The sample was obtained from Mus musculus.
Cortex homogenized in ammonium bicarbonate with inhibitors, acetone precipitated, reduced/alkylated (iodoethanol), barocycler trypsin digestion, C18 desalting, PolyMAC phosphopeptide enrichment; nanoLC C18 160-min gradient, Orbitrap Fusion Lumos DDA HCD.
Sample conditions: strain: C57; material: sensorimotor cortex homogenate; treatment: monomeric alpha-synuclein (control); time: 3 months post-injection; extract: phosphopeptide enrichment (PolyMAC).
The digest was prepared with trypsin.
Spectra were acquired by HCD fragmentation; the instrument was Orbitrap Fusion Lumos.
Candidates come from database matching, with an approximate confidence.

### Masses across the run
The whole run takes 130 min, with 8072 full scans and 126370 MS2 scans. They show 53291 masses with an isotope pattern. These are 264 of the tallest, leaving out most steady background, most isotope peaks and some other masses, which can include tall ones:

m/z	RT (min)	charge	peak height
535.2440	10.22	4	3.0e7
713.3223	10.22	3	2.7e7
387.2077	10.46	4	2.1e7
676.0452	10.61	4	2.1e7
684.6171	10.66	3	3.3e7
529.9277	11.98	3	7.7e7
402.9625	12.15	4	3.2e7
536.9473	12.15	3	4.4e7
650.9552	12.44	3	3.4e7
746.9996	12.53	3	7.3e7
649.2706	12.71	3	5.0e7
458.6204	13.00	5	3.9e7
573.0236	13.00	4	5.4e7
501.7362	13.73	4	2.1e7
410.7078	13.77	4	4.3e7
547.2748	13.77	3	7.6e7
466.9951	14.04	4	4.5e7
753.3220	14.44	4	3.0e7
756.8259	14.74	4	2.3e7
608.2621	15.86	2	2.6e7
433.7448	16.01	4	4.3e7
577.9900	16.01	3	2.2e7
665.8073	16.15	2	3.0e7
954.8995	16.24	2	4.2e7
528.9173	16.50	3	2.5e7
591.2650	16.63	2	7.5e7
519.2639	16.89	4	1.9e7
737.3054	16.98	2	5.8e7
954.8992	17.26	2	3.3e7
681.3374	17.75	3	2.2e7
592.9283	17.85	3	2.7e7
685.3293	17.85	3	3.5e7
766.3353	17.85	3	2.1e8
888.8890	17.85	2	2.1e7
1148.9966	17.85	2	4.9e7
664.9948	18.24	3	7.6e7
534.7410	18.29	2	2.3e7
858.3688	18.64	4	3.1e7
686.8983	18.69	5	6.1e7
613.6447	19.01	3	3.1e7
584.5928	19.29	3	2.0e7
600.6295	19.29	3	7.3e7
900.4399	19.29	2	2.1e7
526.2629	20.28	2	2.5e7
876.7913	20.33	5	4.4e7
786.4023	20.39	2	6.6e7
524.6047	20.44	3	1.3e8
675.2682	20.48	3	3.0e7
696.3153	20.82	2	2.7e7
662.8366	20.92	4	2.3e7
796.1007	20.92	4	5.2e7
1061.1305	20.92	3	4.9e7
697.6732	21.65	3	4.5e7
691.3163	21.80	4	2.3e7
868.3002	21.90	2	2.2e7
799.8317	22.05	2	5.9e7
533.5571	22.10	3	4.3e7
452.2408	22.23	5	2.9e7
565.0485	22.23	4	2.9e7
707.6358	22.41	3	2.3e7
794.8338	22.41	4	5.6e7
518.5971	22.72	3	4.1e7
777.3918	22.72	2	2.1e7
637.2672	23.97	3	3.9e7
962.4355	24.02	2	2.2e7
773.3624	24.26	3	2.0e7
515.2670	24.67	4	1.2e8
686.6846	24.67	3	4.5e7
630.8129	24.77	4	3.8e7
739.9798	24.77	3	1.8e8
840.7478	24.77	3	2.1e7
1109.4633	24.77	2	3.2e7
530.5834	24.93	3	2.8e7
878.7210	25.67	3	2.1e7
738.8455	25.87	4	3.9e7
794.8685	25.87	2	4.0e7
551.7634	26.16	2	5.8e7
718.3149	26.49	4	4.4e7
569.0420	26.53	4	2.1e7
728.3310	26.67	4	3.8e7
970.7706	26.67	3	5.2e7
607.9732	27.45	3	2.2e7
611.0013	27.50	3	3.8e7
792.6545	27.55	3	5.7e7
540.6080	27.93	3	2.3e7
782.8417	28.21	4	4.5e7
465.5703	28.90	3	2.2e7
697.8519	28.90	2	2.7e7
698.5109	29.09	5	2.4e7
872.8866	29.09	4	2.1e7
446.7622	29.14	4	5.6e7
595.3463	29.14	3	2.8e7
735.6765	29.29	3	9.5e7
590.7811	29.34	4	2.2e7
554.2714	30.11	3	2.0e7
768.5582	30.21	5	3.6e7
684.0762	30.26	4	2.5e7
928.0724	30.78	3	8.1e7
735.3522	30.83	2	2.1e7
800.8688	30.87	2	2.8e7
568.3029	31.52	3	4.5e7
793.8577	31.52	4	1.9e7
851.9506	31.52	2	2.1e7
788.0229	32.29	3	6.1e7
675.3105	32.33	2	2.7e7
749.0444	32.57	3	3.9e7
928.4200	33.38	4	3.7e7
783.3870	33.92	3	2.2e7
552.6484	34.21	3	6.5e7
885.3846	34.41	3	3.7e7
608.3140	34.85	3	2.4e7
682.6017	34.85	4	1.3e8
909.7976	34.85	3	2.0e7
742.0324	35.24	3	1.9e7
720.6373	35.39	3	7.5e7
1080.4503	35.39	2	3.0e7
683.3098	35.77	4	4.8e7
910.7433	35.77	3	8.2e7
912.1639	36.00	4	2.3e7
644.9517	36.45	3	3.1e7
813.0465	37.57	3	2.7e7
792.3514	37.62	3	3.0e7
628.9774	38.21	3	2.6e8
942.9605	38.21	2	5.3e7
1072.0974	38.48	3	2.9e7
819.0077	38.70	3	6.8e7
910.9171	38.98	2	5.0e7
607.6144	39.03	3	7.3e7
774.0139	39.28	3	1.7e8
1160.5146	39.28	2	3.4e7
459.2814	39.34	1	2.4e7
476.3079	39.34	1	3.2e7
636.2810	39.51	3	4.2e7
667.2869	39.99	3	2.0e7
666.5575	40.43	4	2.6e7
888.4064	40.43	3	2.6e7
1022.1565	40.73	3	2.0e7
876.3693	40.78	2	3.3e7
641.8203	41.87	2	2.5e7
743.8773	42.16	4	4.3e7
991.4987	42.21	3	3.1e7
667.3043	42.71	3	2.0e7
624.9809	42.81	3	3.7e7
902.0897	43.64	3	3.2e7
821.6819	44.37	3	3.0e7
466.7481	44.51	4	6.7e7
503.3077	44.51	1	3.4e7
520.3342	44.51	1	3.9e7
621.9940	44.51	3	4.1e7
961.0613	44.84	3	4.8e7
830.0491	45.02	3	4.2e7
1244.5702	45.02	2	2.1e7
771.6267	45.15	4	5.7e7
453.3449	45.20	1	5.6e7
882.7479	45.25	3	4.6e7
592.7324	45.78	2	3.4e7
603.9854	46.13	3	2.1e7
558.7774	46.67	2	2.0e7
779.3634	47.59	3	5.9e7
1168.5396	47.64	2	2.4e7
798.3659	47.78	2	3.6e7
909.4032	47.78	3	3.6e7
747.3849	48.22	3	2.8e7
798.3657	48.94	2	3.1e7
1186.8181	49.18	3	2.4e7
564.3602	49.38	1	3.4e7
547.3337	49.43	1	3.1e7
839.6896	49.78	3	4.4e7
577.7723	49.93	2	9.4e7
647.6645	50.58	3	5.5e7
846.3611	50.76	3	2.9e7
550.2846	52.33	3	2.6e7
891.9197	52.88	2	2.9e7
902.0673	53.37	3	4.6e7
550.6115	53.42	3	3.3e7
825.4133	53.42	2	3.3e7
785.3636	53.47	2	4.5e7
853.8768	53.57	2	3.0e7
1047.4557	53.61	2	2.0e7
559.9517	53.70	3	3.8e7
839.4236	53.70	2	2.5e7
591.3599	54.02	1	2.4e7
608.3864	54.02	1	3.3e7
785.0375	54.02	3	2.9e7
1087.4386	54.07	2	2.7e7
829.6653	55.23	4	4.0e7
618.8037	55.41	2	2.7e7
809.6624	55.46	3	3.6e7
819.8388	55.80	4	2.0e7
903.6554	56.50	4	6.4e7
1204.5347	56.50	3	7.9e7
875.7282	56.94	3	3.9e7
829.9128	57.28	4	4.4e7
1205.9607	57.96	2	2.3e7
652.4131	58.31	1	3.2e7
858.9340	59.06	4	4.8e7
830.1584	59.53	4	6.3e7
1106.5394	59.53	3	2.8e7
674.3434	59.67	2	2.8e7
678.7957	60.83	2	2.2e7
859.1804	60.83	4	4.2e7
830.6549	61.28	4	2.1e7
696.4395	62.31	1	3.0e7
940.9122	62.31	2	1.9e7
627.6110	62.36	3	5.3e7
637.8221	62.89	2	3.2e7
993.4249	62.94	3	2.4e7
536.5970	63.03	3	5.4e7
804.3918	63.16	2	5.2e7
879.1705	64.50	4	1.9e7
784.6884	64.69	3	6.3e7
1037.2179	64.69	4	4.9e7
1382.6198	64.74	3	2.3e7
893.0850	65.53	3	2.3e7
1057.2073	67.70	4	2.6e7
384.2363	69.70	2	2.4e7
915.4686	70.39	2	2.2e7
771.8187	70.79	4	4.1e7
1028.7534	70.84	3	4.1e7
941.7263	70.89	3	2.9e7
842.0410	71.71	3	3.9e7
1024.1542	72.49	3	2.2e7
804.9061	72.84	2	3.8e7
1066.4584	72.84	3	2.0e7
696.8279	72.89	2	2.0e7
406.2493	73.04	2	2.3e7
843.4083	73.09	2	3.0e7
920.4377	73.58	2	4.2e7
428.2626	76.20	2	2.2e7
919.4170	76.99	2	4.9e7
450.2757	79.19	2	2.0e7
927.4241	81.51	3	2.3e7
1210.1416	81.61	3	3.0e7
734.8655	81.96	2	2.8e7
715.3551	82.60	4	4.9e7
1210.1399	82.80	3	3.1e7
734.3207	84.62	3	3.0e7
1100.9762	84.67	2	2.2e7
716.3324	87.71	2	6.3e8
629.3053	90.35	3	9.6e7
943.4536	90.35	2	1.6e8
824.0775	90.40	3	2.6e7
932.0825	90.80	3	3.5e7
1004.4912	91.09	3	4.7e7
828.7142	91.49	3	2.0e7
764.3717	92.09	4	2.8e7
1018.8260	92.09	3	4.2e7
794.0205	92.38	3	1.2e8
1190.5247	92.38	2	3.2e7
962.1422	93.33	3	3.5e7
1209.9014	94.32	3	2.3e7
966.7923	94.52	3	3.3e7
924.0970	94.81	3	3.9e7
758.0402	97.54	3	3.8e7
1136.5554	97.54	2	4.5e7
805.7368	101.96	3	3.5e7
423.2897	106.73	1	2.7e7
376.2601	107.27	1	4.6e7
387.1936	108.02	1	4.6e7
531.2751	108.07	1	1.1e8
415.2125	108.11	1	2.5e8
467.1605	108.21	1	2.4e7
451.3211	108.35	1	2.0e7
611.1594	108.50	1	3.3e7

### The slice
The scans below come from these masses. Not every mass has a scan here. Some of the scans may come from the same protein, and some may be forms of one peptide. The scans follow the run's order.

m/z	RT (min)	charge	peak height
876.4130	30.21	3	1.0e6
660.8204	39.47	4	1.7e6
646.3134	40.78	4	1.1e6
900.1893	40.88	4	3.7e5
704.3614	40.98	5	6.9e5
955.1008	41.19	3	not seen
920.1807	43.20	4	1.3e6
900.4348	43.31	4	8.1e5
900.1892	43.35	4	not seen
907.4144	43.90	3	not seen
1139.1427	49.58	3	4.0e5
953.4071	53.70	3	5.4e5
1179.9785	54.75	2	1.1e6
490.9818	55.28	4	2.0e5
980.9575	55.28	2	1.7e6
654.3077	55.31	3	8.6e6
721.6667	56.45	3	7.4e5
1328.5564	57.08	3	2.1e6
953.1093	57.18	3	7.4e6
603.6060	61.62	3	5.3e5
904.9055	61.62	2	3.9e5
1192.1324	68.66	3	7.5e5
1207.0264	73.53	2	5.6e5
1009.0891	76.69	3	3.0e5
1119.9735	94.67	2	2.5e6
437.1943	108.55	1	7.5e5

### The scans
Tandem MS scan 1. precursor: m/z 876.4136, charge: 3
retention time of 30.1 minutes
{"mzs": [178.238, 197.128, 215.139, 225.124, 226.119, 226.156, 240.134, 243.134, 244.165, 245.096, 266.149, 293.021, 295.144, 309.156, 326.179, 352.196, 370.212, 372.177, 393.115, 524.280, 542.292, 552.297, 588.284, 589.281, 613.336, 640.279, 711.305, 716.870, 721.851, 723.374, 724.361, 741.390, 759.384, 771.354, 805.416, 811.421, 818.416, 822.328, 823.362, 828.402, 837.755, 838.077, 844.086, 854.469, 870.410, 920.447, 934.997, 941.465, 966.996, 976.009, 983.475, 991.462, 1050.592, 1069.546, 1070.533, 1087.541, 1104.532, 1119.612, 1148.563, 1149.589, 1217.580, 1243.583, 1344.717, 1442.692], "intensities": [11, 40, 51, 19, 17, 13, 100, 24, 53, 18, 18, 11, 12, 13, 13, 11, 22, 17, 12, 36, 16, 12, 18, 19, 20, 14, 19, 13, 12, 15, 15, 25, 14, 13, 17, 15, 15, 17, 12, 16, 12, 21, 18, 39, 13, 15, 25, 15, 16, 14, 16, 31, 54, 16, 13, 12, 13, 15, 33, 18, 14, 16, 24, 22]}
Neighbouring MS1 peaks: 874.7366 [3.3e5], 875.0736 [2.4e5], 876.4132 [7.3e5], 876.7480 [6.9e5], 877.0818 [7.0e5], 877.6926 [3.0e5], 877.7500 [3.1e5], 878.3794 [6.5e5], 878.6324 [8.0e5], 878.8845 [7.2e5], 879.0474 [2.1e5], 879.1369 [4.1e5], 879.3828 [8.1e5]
What it could be:
#1 ELEKPM(ox)QSKPQS(ph)PVIQATAGS(ph)PK, firm, 98%
Fragment annotation: 197.128 (int PV), 215.139 (a2), 225.124 (b2-H2O), 226.119 (int PQ), 226.156 (y2-H2O), 243.134 (b2), 244.165 (y2), 245.096 (int PM(ox)), 370.212 (y4-H3PO4), 372.177 (b3), 393.115 (int PQS(ph)), 542.292 (y6-H3PO4), 588.284 (int PM(ox)QSK), 613.336 (y7-H3PO4), 711.305 (y7), 721.851 (y14-H3PO4 2+), 741.390 (y8-H3PO4), 822.328 (y8-NH3), 854.469 (y9-H3PO4), 870.410 (p-H2O 3+), 1050.592 (y11-H3PO4), 1069.546 (b9-H2O), 1087.541 (b9), 1148.563 (y11), 1217.580 (y12-H3PO4), 1442.692 (y14-H3PO4)

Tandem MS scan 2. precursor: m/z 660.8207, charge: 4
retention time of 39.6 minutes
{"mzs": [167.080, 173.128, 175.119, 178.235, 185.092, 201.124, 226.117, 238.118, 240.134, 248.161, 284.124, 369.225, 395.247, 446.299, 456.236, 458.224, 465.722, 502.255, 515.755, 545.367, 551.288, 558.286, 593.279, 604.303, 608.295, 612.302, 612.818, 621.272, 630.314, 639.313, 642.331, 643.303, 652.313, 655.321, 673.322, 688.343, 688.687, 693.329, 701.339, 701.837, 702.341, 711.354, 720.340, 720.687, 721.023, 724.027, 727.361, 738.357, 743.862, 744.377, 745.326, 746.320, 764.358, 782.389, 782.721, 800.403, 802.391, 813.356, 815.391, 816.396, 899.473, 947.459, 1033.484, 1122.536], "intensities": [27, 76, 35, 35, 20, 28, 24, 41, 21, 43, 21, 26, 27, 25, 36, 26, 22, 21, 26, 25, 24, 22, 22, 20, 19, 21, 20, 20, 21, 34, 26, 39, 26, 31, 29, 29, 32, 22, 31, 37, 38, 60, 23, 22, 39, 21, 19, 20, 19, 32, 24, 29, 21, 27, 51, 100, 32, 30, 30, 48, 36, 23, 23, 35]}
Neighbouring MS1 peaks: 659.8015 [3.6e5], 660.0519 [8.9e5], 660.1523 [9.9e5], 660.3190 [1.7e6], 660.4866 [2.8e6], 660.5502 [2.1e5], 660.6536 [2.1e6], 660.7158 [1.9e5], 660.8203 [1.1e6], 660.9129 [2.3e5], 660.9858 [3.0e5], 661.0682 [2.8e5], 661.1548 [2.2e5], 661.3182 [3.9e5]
What it could be:
#1 SRS(ph)PLDKDAYAPSSSVVGTSVGSHR, tentative, 40%
#2 S(ph)RSPLDKDAYAPSSSVVGTSVGSHR, speculative, 30%
#3 SRSPLDKDAY(ph)APSSSVVGTSVGSHR, speculative, 15%
These differ only in where the modification sits.
Fragment annotation, taking the likeliest candidate: 175.119 (y1), 456.236 (y4), 558.286 (b10-H3PO4 2+), 593.279 (a5), 621.272 (b5), 630.314 (y13 2+), 642.331 (y6), 782.389 (y8-H2O), 800.403 (y8), 813.356 (b15-NH3 2+), 899.473 (y9)

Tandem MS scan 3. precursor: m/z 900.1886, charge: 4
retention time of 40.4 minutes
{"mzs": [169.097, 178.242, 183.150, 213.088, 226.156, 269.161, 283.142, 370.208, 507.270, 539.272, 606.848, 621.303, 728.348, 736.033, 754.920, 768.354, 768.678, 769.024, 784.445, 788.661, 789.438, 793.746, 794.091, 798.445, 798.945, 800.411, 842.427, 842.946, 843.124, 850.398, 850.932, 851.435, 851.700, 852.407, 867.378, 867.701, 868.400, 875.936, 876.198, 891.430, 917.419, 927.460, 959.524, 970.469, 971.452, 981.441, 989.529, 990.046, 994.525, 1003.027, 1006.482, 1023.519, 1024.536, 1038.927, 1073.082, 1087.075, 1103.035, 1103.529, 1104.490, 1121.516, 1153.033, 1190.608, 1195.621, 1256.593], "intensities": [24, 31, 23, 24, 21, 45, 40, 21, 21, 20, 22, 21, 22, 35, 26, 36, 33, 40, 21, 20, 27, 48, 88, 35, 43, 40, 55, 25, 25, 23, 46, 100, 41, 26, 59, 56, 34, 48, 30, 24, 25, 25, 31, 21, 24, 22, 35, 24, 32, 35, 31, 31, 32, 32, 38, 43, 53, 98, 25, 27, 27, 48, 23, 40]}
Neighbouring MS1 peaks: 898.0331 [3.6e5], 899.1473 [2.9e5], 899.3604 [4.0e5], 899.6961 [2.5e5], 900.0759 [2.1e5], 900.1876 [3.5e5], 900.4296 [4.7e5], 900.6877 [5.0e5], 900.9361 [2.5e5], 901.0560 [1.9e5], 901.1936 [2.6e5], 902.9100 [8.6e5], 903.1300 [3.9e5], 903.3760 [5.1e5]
What it could be:
#1 AQGIRPRPPPAAPAQSPPQSPAHS(ph)PPGS(ph)PVHTHI, fair, 75%
#2 AQGIRPRPPPAAPAQSPPQS(ph)PAHSPPGS(ph)PVHTHI, speculative, 10%
These differ only in where the modification sits.
Fragment annotation, taking the likeliest candidate: 269.161 (y2), 370.208 (b4), 507.270 (y4), 606.848 (b12 2+), 754.920 (b15 2+), 789.438 (b16-H2O 2+), 798.445 (b16 2+), 798.945 (b16 2+ M+1), 959.524 (b19 2+), 994.525 (b20-NH3 2+), 1003.027 (b20 2+), 1023.519 (y10-H3PO4), 1087.075 (b22 2+), 1121.516 (y10)

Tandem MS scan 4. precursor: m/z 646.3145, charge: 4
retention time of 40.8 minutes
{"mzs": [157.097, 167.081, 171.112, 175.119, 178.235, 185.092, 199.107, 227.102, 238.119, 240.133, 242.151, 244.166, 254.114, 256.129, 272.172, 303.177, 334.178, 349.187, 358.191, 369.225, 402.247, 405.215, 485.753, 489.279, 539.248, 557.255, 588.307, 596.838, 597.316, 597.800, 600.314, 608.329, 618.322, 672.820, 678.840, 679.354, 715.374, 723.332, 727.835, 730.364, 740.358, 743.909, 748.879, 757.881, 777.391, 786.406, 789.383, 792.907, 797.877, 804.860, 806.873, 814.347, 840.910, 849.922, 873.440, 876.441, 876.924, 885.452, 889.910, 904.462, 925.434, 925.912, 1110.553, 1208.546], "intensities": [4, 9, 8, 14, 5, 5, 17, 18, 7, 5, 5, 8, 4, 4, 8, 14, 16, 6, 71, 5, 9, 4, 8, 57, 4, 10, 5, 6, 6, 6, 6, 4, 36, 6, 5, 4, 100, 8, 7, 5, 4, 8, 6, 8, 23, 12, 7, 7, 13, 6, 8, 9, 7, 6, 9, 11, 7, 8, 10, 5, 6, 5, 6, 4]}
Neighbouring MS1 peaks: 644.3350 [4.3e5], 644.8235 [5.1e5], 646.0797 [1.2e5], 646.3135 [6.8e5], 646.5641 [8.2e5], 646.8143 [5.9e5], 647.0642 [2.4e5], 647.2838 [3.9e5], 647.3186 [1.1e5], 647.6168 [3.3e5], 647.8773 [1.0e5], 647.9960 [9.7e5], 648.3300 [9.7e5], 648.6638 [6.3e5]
What it could be:
#1 GIYASERPKS(ph)LGDASPSAPESVGAR, fair, 70%
#2 GIYASERPKSLGDAS(ph)PSAPESVGAR, speculative, 25%
These differ only in where the modification sits.
Fragment annotation, taking the likeliest candidate: 157.097 (int VG), 167.081 (int SP-H2O), 171.112 (b2), 175.119 (y1), 185.092 (int SP), 199.107 (int PE-CO), 227.102 (int PE), 238.119 (int ASP-H2O), 256.129 (int ASP), 303.177 (y3), 334.178 (b3), 349.187 (y7-H2O 2+), 358.191 (y7 2+), 402.247 (y4), 405.215 (b4), 485.753 (y10 2+), 489.279 (y5), 600.314 (y6-H2O), 618.322 (y6), 715.374 (y7), 727.835 (b13 2+), 757.881 (b15-H3PO4 2+), 777.391 (b7), 786.406 (y8), 797.877 (b15-H2O 2+), 806.873 (b15 2+), 849.922 (b17-H3PO4 2+), 873.440 (y9), 885.452 (b18-H3PO4 2+), 889.910 (b17-H2O 2+), 925.434 (b18-H2O 2+), 925.912 (b18-NH3 2+), 1110.553 (y12-H2O)

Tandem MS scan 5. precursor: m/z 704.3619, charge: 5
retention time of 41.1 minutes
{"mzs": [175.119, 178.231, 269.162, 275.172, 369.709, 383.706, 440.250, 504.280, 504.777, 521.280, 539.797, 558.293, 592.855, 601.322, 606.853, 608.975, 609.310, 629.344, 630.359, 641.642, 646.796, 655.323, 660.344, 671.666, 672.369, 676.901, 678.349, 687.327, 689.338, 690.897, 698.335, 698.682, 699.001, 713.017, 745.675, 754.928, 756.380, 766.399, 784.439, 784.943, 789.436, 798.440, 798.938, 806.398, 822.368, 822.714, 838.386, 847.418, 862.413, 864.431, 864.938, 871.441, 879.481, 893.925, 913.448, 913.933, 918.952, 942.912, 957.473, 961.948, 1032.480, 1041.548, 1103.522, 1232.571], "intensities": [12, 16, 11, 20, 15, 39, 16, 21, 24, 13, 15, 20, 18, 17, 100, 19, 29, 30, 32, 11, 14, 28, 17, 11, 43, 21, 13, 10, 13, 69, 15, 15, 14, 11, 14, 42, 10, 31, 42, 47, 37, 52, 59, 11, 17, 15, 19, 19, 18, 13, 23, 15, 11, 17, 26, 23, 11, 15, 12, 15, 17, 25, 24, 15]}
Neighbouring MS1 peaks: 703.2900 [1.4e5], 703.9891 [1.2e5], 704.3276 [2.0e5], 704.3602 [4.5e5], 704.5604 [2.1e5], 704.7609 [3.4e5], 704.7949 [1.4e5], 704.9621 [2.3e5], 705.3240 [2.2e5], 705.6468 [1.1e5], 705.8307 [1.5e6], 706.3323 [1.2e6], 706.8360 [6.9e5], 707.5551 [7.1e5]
What it could be:
#1 AQGIRPRPPPAAPAQSPPQS(ph)PAHSPPGSPVHTHI, tentative, 40%
#2 AQGIRPRPPPAAPAQSPPQSPAHS(ph)PPGSPVHTHI, speculative, 15%
These differ only in where the modification sits.
Fragment annotation, taking the likeliest candidate: 269.162 (y2), 521.280 (y10 2+), 606.853 (b12 2+), 641.642 (y18 3+), 690.897 (b14 2+), 754.928 (b15 2+), 789.436 (b16-H2O 2+), 798.440 (b16 2+), 798.938 (b16 2+ M+1), 864.431 (y17-H3PO4 2+), 864.938 (y17-H3PO4 2+ M+1), 961.948 (y18 2+), 1041.548 (y10)

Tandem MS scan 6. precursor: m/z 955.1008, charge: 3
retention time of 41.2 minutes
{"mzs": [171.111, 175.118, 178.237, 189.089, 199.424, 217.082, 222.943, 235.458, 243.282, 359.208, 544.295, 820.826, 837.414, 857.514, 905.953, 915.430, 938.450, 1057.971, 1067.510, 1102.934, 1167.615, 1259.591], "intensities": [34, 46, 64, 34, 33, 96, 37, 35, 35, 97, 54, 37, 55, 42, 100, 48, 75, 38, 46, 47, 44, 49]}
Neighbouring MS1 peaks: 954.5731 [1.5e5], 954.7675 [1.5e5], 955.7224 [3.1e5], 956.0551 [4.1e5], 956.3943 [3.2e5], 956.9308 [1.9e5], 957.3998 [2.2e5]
What it could be: no reliable match

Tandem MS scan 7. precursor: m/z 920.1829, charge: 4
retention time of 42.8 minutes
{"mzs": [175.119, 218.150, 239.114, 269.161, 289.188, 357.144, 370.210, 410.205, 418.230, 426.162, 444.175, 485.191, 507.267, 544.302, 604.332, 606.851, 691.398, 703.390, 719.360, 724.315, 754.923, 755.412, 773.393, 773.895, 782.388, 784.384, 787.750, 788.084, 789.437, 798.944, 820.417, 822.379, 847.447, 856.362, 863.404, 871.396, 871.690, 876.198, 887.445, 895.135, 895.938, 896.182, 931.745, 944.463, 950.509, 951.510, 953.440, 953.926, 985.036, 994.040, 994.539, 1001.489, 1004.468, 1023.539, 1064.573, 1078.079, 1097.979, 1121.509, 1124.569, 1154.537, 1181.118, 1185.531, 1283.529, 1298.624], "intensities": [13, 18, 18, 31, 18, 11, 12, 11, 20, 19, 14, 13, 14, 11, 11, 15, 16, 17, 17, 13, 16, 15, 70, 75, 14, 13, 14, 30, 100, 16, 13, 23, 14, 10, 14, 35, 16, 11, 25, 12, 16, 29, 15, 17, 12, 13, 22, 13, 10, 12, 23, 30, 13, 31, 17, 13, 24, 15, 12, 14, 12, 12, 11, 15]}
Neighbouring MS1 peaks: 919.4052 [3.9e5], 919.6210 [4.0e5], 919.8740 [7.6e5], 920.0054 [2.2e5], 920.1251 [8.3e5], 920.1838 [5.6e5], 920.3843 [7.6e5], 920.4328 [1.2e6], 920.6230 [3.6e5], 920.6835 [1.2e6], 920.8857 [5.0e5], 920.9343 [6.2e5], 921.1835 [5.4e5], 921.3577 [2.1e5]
What it could be:
#1 AQGIRPRPPPAAPAQS(ph)PPQSPAHS(ph)PPGS(ph)PVHTHI, fair, 75%
#2 AQGIRPRPPPAAPAQS(ph)PPQS(ph)PAHSPPGS(ph)PVHTHI, speculative, 10%
These differ only in where the modification sits.
Fragment annotation, taking the likeliest candidate: 239.114 (b3-H2O), 269.161 (y2), 370.210 (b4), 410.205 (int PPQS), 507.267 (y4), 606.851 (b12 2+), 703.390 (y6), 754.923 (b15 2+), 789.437 (b16-H3PO4 2+), 950.509 (b19-H3PO4 2+), 994.040 (b20-H3PO4 2+), 994.539 (b20-H3PO4 2+ M+1), 1023.539 (y10-H3PO4), 1078.079 (b22-H3PO4 2+), 1121.509 (y10)

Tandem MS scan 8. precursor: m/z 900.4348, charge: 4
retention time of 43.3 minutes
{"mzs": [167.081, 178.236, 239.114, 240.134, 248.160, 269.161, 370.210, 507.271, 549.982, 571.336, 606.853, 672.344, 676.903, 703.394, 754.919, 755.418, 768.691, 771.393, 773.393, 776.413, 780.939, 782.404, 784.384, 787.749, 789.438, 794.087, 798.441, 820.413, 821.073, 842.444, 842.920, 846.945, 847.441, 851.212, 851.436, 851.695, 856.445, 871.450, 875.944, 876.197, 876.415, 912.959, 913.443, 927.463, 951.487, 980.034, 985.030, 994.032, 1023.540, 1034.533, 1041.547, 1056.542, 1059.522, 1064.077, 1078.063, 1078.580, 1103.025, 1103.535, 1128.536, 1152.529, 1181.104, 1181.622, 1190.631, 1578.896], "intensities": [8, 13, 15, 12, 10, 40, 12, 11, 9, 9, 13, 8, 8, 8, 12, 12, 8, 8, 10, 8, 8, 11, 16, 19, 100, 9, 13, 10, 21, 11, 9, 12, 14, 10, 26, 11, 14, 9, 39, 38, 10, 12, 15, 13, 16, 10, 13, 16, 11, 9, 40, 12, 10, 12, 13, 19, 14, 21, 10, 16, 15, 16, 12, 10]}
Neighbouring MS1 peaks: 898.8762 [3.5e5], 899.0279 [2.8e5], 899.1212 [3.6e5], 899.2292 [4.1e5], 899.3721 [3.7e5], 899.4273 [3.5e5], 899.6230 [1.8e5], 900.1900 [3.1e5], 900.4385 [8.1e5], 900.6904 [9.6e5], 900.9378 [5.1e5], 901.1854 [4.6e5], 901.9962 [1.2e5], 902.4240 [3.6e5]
What it could be:
#1 AQGIRPRPPPAAPAQS(ph)PPQSPAHS(ph)PPGSPVHTHI via the M+1 peak, fair, 65%
#2 AQGIRPRPPPAAPAQS(ph)PPQS(ph)PAHSPPGSPVHTHI via the M+1 peak, speculative, 15%
#3 AQGIRPRPPPAAPAQSPPQS(ph)PAHS(ph)PPGSPVHTHI via the M+1 peak, speculative, 5%
These differ only in where the modification sits.
Fragment annotation, taking the likeliest candidate: 239.114 (b3-H2O), 240.134 (int PAA), 269.161 (y2), 370.210 (b4), 507.271 (y4), 571.336 (b11 2+), 606.853 (b12 2+), 703.394 (y6), 754.919 (b15 2+), 755.418 (b15 2+ M+1), 789.438 (b16-H3PO4 2+), 847.441 (y8), 912.959 (y18-H3PO4 2+), 994.032 (b20-H3PO4 2+), 1023.540 (y10-H2O), 1041.547 (y10), 1078.063 (b22-H3PO4 2+)

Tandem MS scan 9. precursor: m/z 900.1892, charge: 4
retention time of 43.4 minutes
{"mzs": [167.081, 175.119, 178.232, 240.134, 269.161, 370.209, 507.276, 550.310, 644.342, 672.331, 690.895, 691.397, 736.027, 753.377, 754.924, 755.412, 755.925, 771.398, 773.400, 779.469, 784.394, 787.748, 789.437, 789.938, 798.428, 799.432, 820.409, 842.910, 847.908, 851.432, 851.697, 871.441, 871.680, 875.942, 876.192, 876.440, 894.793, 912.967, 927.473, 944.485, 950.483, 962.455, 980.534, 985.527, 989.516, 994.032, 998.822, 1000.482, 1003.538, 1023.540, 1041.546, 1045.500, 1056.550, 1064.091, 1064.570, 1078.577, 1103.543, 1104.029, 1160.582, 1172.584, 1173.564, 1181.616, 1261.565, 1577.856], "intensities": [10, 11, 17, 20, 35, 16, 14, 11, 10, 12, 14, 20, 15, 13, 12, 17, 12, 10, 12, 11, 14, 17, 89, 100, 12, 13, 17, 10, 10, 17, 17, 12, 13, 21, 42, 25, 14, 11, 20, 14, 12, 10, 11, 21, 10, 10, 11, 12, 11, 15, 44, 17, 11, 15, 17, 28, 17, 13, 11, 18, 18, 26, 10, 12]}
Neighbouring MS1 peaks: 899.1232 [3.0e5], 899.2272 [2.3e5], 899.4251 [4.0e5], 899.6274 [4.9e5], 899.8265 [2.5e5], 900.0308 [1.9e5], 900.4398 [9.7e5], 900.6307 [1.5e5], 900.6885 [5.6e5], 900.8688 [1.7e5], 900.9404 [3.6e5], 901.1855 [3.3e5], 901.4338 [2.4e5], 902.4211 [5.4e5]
What it could be:
#1 AQGIRPRPPPAAPAQS(ph)PPQSPAHS(ph)PPGSPVHTHI, fair, 75%
#2 AQGIRPRPPPAAPAQS(ph)PPQS(ph)PAHSPPGSPVHTHI, speculative, 10%
These differ only in where the modification sits.
Fragment annotation, taking the likeliest candidate: 240.134 (int PAA), 269.161 (y2), 370.209 (b4), 507.276 (y4), 690.895 (b14 2+), 691.397 (b14 2+ M+1), 754.924 (b15 2+), 779.469 (b7), 789.437 (b16-H3PO4 2+), 789.938 (b16-H3PO4 2+ M+1), 912.967 (y18-H3PO4 2+), 944.485 (y9), 994.032 (b20-H3PO4 2+), 1023.540 (y10-H2O), 1041.546 (y10), 1577.856 (b16-H3PO4)

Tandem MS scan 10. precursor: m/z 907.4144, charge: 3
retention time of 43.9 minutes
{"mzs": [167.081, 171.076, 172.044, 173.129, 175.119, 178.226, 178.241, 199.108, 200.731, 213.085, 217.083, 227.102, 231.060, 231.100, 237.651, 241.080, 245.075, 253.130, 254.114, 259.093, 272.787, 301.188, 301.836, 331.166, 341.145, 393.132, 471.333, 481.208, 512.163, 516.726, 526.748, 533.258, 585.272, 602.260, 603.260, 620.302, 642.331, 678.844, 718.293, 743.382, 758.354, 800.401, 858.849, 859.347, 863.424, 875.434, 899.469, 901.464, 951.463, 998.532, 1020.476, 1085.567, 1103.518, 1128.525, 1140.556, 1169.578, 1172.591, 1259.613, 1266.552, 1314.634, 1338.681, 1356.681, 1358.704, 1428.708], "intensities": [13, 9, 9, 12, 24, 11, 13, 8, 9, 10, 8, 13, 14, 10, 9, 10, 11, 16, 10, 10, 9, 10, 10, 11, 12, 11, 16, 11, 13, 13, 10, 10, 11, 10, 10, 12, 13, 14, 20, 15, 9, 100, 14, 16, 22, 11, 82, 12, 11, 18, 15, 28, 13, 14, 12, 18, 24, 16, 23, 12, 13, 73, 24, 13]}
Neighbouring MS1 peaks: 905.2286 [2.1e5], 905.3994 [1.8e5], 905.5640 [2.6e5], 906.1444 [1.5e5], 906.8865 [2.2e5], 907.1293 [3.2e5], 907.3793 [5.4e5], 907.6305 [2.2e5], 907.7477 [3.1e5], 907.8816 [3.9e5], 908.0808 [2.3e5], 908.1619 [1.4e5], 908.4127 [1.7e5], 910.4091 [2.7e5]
What it could be:
#1 S(ph)RS(ph)PLDKDAYAPSSSVVGTSVGSHR, good, 90%
Fragment annotation: 175.119 (y1), 393.132 (b3-H3PO4), 481.208 (b8-H3PO4 2+), 516.726 (b9-H3PO4 2+), 603.260 (b5-H3PO4), 642.331 (y6), 678.844 (y14 2+), 718.293 (b6-H3PO4), 743.382 (y7), 800.401 (y8), 899.469 (y9), 998.532 (y10), 1085.567 (y11), 1172.591 (y12), 1259.613 (y13), 1266.552 (b11-H3PO4), 1338.681 (y14-H2O), 1356.681 (y14)

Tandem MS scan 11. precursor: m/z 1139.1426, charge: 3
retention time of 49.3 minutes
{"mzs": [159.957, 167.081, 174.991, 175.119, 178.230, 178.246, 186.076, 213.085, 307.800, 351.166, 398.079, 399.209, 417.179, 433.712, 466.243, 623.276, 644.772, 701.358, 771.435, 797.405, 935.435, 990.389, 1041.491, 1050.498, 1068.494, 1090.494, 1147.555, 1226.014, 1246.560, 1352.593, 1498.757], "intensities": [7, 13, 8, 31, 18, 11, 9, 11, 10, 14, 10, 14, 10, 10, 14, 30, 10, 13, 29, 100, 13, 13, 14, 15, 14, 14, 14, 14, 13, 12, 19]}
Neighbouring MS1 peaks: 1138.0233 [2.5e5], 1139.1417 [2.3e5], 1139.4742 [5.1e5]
What it could be:
#1 MDNEDKQETQSPTMSPLAS(ph)PPSS(ph)PPHYQR, speculative, 30%
#2 MDNEDKQETQS(ph)PTMSPLASPPSS(ph)PPHYQR, speculative, 25%
#3 MDNEDKQETQSPTMS(ph)PLASPPSS(ph)PPHYQR, speculative, 20%
These differ only in where the modification sits.
Fragment annotation, taking the likeliest candidate: 175.119 (y1), 399.209 (y6 2+), 417.179 (int SPTM), 466.243 (y3), 623.276 (y10 2+), 797.405 (y6), 990.389 (b8), 1147.555 (y10-H3PO4)

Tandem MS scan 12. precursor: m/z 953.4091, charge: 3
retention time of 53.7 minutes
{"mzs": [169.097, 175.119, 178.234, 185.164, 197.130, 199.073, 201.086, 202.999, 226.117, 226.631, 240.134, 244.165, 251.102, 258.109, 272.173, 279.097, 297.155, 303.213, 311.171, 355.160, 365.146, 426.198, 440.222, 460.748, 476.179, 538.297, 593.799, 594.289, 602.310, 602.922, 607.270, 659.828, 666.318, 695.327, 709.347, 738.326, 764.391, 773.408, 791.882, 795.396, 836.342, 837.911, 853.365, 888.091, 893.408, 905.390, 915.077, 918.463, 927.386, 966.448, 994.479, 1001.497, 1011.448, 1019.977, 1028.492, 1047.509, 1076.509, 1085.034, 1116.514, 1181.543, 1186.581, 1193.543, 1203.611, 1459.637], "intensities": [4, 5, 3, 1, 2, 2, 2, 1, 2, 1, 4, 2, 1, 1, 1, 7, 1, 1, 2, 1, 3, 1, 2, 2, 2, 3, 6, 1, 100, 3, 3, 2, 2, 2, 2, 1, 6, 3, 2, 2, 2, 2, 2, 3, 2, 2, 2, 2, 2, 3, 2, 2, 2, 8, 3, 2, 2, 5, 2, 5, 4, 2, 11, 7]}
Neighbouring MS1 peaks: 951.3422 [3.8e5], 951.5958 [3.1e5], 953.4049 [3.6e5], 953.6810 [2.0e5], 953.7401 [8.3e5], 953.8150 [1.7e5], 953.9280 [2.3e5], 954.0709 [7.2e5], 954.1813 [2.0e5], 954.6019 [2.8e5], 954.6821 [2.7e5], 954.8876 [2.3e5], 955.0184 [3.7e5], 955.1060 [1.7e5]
What it could be:
#1 YDSQLS(ph)S(ph)NEEKVDPGERPESYLR, fair, 75%
#2 YDS(ph)QLS(ph)SNEEKVDPGERPESYLR, speculative, 10%
#3 YDS(ph)QLSS(ph)NEEKVDPGERPESYLR, speculative, 10%
These differ only in where the modification sits.
Fragment annotation, taking the likeliest candidate: 175.119 (y1), 251.102 (a2), 279.097 (b2), 440.222 (int PGER), 460.748 (y7 2+), 476.179 (b4-H2O), 538.297 (y4), 593.799 (y10-NH3 2+), 602.310 (y10 2+), 607.270 (b5), 659.828 (y11 2+), 666.318 (int PGERPE), 709.347 (y12 2+), 764.391 (y6), 773.408 (y13 2+), 837.911 (y14 2+), 1186.581 (y10-NH3), 1203.611 (y10)

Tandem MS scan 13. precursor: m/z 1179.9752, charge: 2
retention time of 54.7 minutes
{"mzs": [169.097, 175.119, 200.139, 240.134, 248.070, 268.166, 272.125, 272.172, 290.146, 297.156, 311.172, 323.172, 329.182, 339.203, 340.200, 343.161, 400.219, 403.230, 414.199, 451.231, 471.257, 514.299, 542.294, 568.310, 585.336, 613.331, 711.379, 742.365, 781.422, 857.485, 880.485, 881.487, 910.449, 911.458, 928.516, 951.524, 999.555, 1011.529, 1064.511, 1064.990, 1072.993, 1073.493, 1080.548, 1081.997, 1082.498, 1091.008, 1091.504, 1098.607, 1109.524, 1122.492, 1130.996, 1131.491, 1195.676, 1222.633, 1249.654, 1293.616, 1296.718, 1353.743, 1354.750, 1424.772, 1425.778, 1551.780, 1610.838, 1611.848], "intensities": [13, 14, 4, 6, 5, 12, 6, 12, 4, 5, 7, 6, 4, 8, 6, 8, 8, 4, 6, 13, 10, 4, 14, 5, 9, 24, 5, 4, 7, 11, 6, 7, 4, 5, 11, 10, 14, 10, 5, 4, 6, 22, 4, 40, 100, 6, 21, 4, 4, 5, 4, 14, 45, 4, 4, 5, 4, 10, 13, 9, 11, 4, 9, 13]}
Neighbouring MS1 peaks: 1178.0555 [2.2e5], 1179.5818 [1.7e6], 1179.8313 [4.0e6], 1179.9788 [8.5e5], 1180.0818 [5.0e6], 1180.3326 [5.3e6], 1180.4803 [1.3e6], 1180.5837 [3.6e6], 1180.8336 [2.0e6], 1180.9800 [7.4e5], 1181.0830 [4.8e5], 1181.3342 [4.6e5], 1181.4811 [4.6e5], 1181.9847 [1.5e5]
What it could be:
#1 SC(cam)YNLTNPSDSGRGS(ph)S(ph)LLDR, speculative, 30%
#2 SC(cam)YNLTNPSDS(ph)GRGSS(ph)LLDR, speculative, 20%
#3 SC(cam)YNLTNPS(ph)DSGRGSS(ph)LLDR, speculative, 10%
#4 SC(cam)Y(ph)NLTNPSDSGRGSS(ph)LLDR, speculative, 5%
These differ only in where the modification sits.
Fragment annotation, taking the likeliest candidate: 175.119 (y1), 248.070 (b2), 290.146 (y2), 403.230 (y3), 585.336 (y5-H3PO4), 1109.524 (y10-H3PO4), 1130.996 (p-H3PO4 2+)

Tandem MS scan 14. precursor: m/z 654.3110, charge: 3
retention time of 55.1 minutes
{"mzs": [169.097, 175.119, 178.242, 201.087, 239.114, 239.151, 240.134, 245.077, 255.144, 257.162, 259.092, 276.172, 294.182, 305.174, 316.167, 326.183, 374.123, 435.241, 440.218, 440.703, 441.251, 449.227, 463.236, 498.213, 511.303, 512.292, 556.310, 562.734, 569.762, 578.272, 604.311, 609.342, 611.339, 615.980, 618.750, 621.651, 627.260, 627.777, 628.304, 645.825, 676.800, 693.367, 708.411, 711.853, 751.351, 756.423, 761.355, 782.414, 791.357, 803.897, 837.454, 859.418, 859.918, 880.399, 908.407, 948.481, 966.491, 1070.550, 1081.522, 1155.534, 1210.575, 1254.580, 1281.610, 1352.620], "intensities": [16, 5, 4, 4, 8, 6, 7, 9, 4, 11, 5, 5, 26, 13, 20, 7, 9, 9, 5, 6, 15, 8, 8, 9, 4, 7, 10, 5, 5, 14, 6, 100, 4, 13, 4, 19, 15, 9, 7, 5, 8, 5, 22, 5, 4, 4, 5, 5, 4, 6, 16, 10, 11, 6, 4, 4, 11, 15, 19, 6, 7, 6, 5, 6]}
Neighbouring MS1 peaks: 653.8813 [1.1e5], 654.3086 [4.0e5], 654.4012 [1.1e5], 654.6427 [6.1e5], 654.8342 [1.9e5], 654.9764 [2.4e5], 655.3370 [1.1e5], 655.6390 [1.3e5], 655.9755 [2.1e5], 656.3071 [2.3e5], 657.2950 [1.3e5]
What it could be:
#1 KQS(ph)GKAAEDEEVPAFFK, firm, 99%
Fragment annotation: 169.097 (int PA), 201.087 (int AE), 239.151 (b2-H2O), 240.134 (b2-NH3), 245.077 (int ED), 257.162 (b2), 259.092 (int EE), 276.172 (y2-H2O), 294.182 (y2), 305.174 (y5 2+), 316.167 (int PAF), 326.183 (b3-H3PO4), 374.123 (int EDE), 440.703 (b8 2+), 441.251 (y3), 449.227 (b9-H3PO4 2+), 463.236 (int PAFF), 498.213 (b9 2+), 511.303 (b5-H3PO4), 512.292 (y4), 562.734 (b10 2+), 578.272 (b11-H3PO4 2+), 609.342 (y5), 618.750 (b11-NH3 2+), 621.651 (p-H3PO4 3+), 627.260 (b11 2+), 676.800 (b12 2+), 708.411 (y6), 711.853 (b14-H3PO4 2+), 751.351 (b7), 782.414 (b8-H3PO4), 803.897 (y15-H3PO4 2+), 837.454 (y7), 880.399 (b8), 908.407 (y16-NH3 2+), 948.481 (y8-H2O), 966.491 (y8), 1081.522 (y9), 1155.534 (b11-H3PO4), 1210.575 (y10), 1254.580 (b12-H3PO4), 1281.610 (y11), 1352.620 (y12)

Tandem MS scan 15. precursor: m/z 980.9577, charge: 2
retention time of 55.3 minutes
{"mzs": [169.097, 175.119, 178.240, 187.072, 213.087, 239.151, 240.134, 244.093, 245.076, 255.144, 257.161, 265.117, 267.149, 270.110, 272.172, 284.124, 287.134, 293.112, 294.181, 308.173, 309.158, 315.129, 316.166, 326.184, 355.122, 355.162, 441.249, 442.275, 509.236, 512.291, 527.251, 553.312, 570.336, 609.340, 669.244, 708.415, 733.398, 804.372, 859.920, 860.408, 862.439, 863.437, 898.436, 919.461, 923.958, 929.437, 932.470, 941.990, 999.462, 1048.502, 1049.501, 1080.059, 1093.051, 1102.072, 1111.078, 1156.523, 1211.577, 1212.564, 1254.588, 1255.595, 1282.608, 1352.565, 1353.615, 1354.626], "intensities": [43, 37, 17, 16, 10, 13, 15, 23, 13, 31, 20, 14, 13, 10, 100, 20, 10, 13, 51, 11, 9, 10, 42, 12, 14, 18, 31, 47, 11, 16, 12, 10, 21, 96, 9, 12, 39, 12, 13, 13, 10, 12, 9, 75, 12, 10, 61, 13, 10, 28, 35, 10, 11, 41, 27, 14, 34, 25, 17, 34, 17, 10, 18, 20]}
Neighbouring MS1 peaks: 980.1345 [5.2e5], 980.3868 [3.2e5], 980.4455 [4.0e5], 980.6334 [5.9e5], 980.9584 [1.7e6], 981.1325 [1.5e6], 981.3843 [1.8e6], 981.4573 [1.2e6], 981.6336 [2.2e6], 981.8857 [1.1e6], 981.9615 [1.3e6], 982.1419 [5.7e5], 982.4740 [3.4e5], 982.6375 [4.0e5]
Same neutral mass as scan 14, at another charge and at about the same time. The peaks in common include that scan's b2, y2, y3, y4, y5 and y6.
What it could be:
#1 KQS(ph)GKAAEDEEVPAFFK, good, 90%
Fragment annotation: 239.151 (b2-H2O), 240.134 (b2-NH3), 257.161 (b2), 294.181 (y2), 326.184 (b3-H3PO4), 441.249 (y3), 512.291 (y4), 609.340 (y5), 708.415 (y6), 1254.588 (b12-H3PO4), 1352.565 (b12)

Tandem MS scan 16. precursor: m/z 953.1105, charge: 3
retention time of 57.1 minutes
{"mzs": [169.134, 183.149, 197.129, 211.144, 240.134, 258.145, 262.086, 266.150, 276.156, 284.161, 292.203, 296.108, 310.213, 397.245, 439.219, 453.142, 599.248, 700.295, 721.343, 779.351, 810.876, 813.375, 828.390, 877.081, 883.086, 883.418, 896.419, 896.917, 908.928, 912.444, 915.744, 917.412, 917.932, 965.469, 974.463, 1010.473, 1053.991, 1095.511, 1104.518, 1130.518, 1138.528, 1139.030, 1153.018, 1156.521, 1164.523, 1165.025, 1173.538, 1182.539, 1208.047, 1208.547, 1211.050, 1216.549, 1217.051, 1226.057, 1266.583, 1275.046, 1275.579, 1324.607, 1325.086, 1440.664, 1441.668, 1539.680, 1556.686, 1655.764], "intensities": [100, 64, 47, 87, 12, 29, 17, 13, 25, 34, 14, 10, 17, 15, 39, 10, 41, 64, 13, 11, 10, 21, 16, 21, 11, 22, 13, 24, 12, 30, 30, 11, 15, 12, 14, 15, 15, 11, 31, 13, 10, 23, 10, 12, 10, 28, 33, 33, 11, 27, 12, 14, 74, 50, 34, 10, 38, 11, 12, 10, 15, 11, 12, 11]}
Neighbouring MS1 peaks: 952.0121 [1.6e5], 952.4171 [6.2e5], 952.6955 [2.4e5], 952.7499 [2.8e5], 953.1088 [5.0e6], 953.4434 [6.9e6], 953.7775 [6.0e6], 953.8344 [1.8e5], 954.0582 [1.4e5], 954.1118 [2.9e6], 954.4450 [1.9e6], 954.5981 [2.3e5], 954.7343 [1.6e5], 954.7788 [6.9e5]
What it could be:
#1 LPVSSS(ph)TSNLHVDREQDVITC(cam)YEK, speculative, 35%
#2 LPVSSSTS(ph)NLHVDREQDVITC(cam)YEK, speculative, 30%
#3 LPVSSST(ph)SNLHVDREQDVITC(cam)YEK, speculative, 20%
These differ only in where the modification sits.
Fragment annotation, taking the likeliest candidate: 183.149 (a2), 211.144 (b2), 258.145 (y2-H2O), 266.150 (int PVS-H2O), 276.156 (y2), 284.161 (int PVS), 292.203 (b3-H2O), 310.213 (b3), 397.245 (b4), 439.219 (y3), 453.142 (int C(cam)YE), 599.248 (y4), 700.295 (y5), 813.375 (y6), 896.419 (y14 2+), 896.917 (y14 2+ M+1), 912.444 (y7), 1095.511 (y18-NH3 2+), 1440.664 (y11), 1441.668 (y11 M+1)

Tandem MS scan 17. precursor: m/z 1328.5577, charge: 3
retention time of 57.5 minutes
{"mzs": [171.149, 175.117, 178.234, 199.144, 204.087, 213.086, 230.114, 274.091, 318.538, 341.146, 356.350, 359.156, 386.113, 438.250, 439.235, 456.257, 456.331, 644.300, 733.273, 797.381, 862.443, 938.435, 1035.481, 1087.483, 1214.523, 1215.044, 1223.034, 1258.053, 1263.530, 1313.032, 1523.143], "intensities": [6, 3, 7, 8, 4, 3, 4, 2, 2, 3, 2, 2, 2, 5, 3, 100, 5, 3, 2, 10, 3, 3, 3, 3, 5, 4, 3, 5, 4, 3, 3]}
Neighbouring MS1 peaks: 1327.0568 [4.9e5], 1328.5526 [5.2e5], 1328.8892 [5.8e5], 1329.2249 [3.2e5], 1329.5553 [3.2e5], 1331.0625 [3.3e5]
What it could be:
#1 VVET(ph)QWDVSSAASPESPEEC(cam)ARPEEPAS(ph)PEDPPSR via the M+1 peak, speculative, 20%
#2 VVET(ph)QWDVSSAASPES(ph)PEEC(cam)ARPEEPASPEDPPSR via the M+1 peak, speculative, 15%
#3 VVETQWDVSSAAS(ph)PESPEEC(cam)ARPEEPAS(ph)PEDPPSR via the M+1 peak, speculative, 10%
#4 VVETQWDVSSAAS(ph)PES(ph)PEEC(cam)ARPEEPASPEDPPSR via the M+1 peak, speculative, 5%
These differ only in where the modification sits.
Fragment annotation, taking the likeliest candidate: 171.149 (a2), 175.117 (y1), 199.144 (b2), 213.086 (int DP), 230.114 (int SAA), 438.250 (y4-H2O), 439.235 (y4-NH3), 456.257 (y4), 797.381 (y7), 1223.034 (y22-H3PO4 2+), 1523.143 (y28 2+)

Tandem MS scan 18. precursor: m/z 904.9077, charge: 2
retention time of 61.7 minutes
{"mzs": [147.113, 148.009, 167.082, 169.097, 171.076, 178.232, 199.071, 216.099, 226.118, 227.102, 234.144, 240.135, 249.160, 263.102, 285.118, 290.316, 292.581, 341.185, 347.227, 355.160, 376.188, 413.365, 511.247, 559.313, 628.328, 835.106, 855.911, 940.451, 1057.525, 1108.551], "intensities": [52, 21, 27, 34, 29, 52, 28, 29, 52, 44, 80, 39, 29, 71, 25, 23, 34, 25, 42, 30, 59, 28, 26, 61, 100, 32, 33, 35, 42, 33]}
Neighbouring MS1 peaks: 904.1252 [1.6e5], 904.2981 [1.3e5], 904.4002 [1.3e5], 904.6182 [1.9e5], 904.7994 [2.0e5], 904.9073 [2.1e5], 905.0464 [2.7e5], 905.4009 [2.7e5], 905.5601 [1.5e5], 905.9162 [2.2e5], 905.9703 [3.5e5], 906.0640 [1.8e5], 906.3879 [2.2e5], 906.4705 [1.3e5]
What it could be:
#1 FDLYDVDSKS(ph)PDLSK, good, 95%
#2 FDLYDVDS(ph)KSPDLSK, speculative, 5%
These differ only in where the modification sits.
Fragment annotation, taking the likeliest candidate: 147.113 (y1), 234.144 (y2), 263.102 (b2), 347.227 (y3), 376.188 (b3), 559.313 (y5), 628.328 (y6-H3PO4), 855.911 (p-H3PO4 2+)

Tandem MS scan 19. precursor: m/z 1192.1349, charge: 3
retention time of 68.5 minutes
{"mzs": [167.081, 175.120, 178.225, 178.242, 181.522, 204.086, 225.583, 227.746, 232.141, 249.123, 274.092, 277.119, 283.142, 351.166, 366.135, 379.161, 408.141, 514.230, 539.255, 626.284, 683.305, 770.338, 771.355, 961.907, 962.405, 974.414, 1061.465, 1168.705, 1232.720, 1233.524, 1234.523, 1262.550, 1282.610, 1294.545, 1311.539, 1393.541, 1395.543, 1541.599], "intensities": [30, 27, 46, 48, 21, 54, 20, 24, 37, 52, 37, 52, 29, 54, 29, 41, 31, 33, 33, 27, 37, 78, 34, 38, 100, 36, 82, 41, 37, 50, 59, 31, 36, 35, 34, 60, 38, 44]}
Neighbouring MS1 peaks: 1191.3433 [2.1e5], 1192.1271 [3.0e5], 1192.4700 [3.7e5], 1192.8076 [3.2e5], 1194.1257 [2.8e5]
What it could be:
#1 SSGFYEDPSSTGGPDS(ph)PPSTFC(cam)GDSGFSGSGSYGR via the M+1 peak, speculative, 35%
#2 SSGFYEDPS(ph)STGGPDSPPSTFC(cam)GDSGFSGSGSYGR via the M+1 peak, speculative, 20%
#3 SSGFYEDPSS(ph)TGGPDSPPSTFC(cam)GDSGFSGSGSYGR via the M+1 peak, speculative, 10%
#4 SSGFY(ph)EDPSSTGGPDSPPSTFC(cam)GDSGFSGSGSYGR via the M+1 peak, speculative, 10%
These differ only in where the modification sits.
Fragment annotation, taking the likeliest candidate: 175.120 (y1), 232.141 (y2), 351.166 (a4), 379.161 (b4), 408.141 (int YED), 539.255 (y5), 626.284 (y6), 683.305 (y7), 770.338 (y8), 961.907 (y19 2+), 962.405 (y19 2+ M+1), 974.414 (y10), 1061.465 (y11), 1233.524 (y13), 1234.523 (y13 M+1), 1393.541 (y14)

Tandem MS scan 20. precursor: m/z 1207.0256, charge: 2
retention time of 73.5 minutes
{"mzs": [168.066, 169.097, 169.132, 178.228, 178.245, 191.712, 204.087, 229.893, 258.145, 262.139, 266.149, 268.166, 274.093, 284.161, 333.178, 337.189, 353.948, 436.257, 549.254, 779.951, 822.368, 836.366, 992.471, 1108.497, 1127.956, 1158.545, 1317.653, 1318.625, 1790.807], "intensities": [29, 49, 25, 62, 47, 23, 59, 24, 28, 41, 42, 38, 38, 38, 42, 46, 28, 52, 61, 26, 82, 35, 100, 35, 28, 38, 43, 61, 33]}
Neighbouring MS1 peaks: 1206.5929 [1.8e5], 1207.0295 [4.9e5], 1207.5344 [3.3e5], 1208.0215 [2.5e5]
What it could be:
#1 APVSVAC(cam)GGES(ph)PLDGIC(cam)LSEADK via the M+1 peak, tentative, 50%
#2 APVS(ph)VAC(cam)GGESPLDGIC(cam)LSEADK via the M+1 peak, tentative, 40%
These differ only in where the modification sits.
Fragment annotation, taking the likeliest candidate: 169.097 (b2), 258.145 (int SVA), 262.139 (y2), 266.149 (int PVS-H2O), 268.166 (b3), 284.161 (int PVS), 333.178 (y3), 337.189 (b4-H2O), 436.257 (b5-H2O), 549.254 (y5), 822.368 (y7), 992.471 (y9), 1317.653 (y12)

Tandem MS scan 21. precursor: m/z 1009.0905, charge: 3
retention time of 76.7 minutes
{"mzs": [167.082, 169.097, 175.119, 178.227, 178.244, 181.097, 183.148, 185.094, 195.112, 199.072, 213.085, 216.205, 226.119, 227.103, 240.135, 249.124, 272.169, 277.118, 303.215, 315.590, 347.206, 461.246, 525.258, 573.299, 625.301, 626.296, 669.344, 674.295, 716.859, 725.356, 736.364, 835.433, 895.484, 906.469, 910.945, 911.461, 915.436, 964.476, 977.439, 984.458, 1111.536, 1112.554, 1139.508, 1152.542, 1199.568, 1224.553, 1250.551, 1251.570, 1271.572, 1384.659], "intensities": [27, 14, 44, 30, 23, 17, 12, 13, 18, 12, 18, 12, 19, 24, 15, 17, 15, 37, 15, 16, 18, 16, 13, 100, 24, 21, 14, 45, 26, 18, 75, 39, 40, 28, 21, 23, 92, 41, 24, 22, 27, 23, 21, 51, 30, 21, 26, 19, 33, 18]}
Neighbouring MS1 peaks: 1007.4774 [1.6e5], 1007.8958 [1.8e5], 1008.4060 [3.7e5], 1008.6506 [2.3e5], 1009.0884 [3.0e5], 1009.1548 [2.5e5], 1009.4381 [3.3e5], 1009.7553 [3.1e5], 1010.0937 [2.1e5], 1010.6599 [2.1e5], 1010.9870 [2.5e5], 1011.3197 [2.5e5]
What it could be:
#1 TAC(cam)PTITNDPDC(cam)QS(ph)LC(cam)FEVYPETAR, tentative, 45%
#2 T(ph)AC(cam)PTITNDPDC(cam)QSLC(cam)FEVYPETAR, speculative, 25%
#3 TAC(cam)PT(ph)ITNDPDC(cam)QSLC(cam)FEVYPETAR, speculative, 15%
These differ only in where the modification sits.
Fragment annotation, taking the likeliest candidate: 175.119 (y1), 347.206 (y3), 573.299 (y5), 626.296 (b6-H2O), 736.364 (y6), 835.433 (y7), 964.476 (y8), 1111.536 (y9), 1271.572 (y10), 1384.659 (y11)

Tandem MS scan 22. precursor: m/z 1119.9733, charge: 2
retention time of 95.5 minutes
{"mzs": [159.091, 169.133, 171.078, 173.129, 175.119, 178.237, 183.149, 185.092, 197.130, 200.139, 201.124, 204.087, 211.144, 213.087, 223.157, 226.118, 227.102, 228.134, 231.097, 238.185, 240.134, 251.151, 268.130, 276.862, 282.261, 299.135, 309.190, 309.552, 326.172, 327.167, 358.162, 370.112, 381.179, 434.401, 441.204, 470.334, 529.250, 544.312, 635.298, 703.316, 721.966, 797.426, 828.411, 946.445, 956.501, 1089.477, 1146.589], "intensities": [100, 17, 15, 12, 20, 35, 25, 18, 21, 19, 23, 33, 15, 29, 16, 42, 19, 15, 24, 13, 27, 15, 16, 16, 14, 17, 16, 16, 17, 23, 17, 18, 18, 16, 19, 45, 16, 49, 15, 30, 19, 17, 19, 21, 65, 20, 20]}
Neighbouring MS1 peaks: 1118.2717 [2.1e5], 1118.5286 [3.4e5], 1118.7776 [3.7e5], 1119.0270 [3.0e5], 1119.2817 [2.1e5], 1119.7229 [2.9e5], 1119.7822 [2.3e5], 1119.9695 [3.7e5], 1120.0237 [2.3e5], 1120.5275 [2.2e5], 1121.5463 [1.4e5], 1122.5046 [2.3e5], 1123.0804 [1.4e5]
What it could be: unknown

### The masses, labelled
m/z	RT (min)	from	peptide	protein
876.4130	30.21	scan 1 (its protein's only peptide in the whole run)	ELEKPM(ox)QSKPQS(ph)PVIQATAGS(ph)PK	Arfgef2 (rests on one peptide)
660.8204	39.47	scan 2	SRS(ph)PLDKDAYAPSSSVVGTSVGSHR (site uncertain)	Rbm15
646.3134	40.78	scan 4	GIYASERPKS(ph)LGDASPSAPESVGAR (site uncertain)	Dact3
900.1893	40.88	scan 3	AQGIRPRPPPAAPAQSPPQSPAHS(ph)PPGS(ph)PVHTHI (site uncertain)	Cpne5
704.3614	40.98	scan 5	AQGIRPRPPPAAPAQSPPQS(ph)PAHSPPGSPVHTHI (only a guess)	Cpne5, if the peptide is right
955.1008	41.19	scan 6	not assigned	-
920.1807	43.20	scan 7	AQGIRPRPPPAAPAQS(ph)PPQSPAHS(ph)PPGS(ph)PVHTHI (site uncertain)	Cpne5
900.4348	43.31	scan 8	AQGIRPRPPPAAPAQS(ph)PPQSPAHS(ph)PPGSPVHTHI via the M+1 peak (site uncertain)	Cpne5
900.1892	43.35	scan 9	AQGIRPRPPPAAPAQS(ph)PPQSPAHS(ph)PPGSPVHTHI (site uncertain)	Cpne5
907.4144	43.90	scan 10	S(ph)RS(ph)PLDKDAYAPSSSVVGTSVGSHR	Rbm15
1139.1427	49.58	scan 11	MDNEDKQETQSPTMSPLAS(ph)PPSS(ph)PPHYQR (only a guess)	Reps2, if the peptide is right
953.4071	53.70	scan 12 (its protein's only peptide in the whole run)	YDSQLS(ph)S(ph)NEEKVDPGERPESYLR (site uncertain)	Slc39a6 (rests on one peptide)
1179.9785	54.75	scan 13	SC(cam)YNLTNPSDSGRGS(ph)S(ph)LLDR (only a guess)	Ttc7b, if the peptide is right
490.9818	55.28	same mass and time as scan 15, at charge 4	KQS(ph)GKAAEDEEVPAFFK	Dpysl2
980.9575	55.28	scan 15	KQS(ph)GKAAEDEEVPAFFK	Dpysl2
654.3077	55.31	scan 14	KQS(ph)GKAAEDEEVPAFFK	Dpysl2
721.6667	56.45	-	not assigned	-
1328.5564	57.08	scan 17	VVET(ph)QWDVSSAASPESPEEC(cam)ARPEEPAS(ph)PEDPPSR via the M+1 peak (only a guess)	Kbtbd11, if the peptide is right
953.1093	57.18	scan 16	LPVSSS(ph)TSNLHVDREQDVITC(cam)YEK (site uncertain)	Ttc7b
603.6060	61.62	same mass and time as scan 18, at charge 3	FDLYDVDSKS(ph)PDLSK (site uncertain)	Cpne5
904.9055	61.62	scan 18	FDLYDVDSKS(ph)PDLSK (site uncertain)	Cpne5
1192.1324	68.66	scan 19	SSGFYEDPSSTGGPDS(ph)PPSTFC(cam)GDSGFSGSGSYGR via the M+1 peak (only a guess)	Dact3, if the peptide is right
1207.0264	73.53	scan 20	APVSVAC(cam)GGES(ph)PLDGIC(cam)LSEADK via the M+1 peak (site uncertain)	Tacc1
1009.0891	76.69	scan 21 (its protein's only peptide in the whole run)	TAC(cam)PTITNDPDC(cam)QS(ph)LC(cam)FEVYPETAR (site uncertain)	Slc24a2 (or a close relative) (rests on one peptide)
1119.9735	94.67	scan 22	not assigned	-
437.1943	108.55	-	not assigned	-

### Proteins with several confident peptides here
- Scans 3, 7, 8, 9 and 18: 2 peptides of Copine-5 (Cpne5, Q8JZW4). These scans cover residues 94-108 and 560-593 of its 593 residues. Scan 5 may belong here too.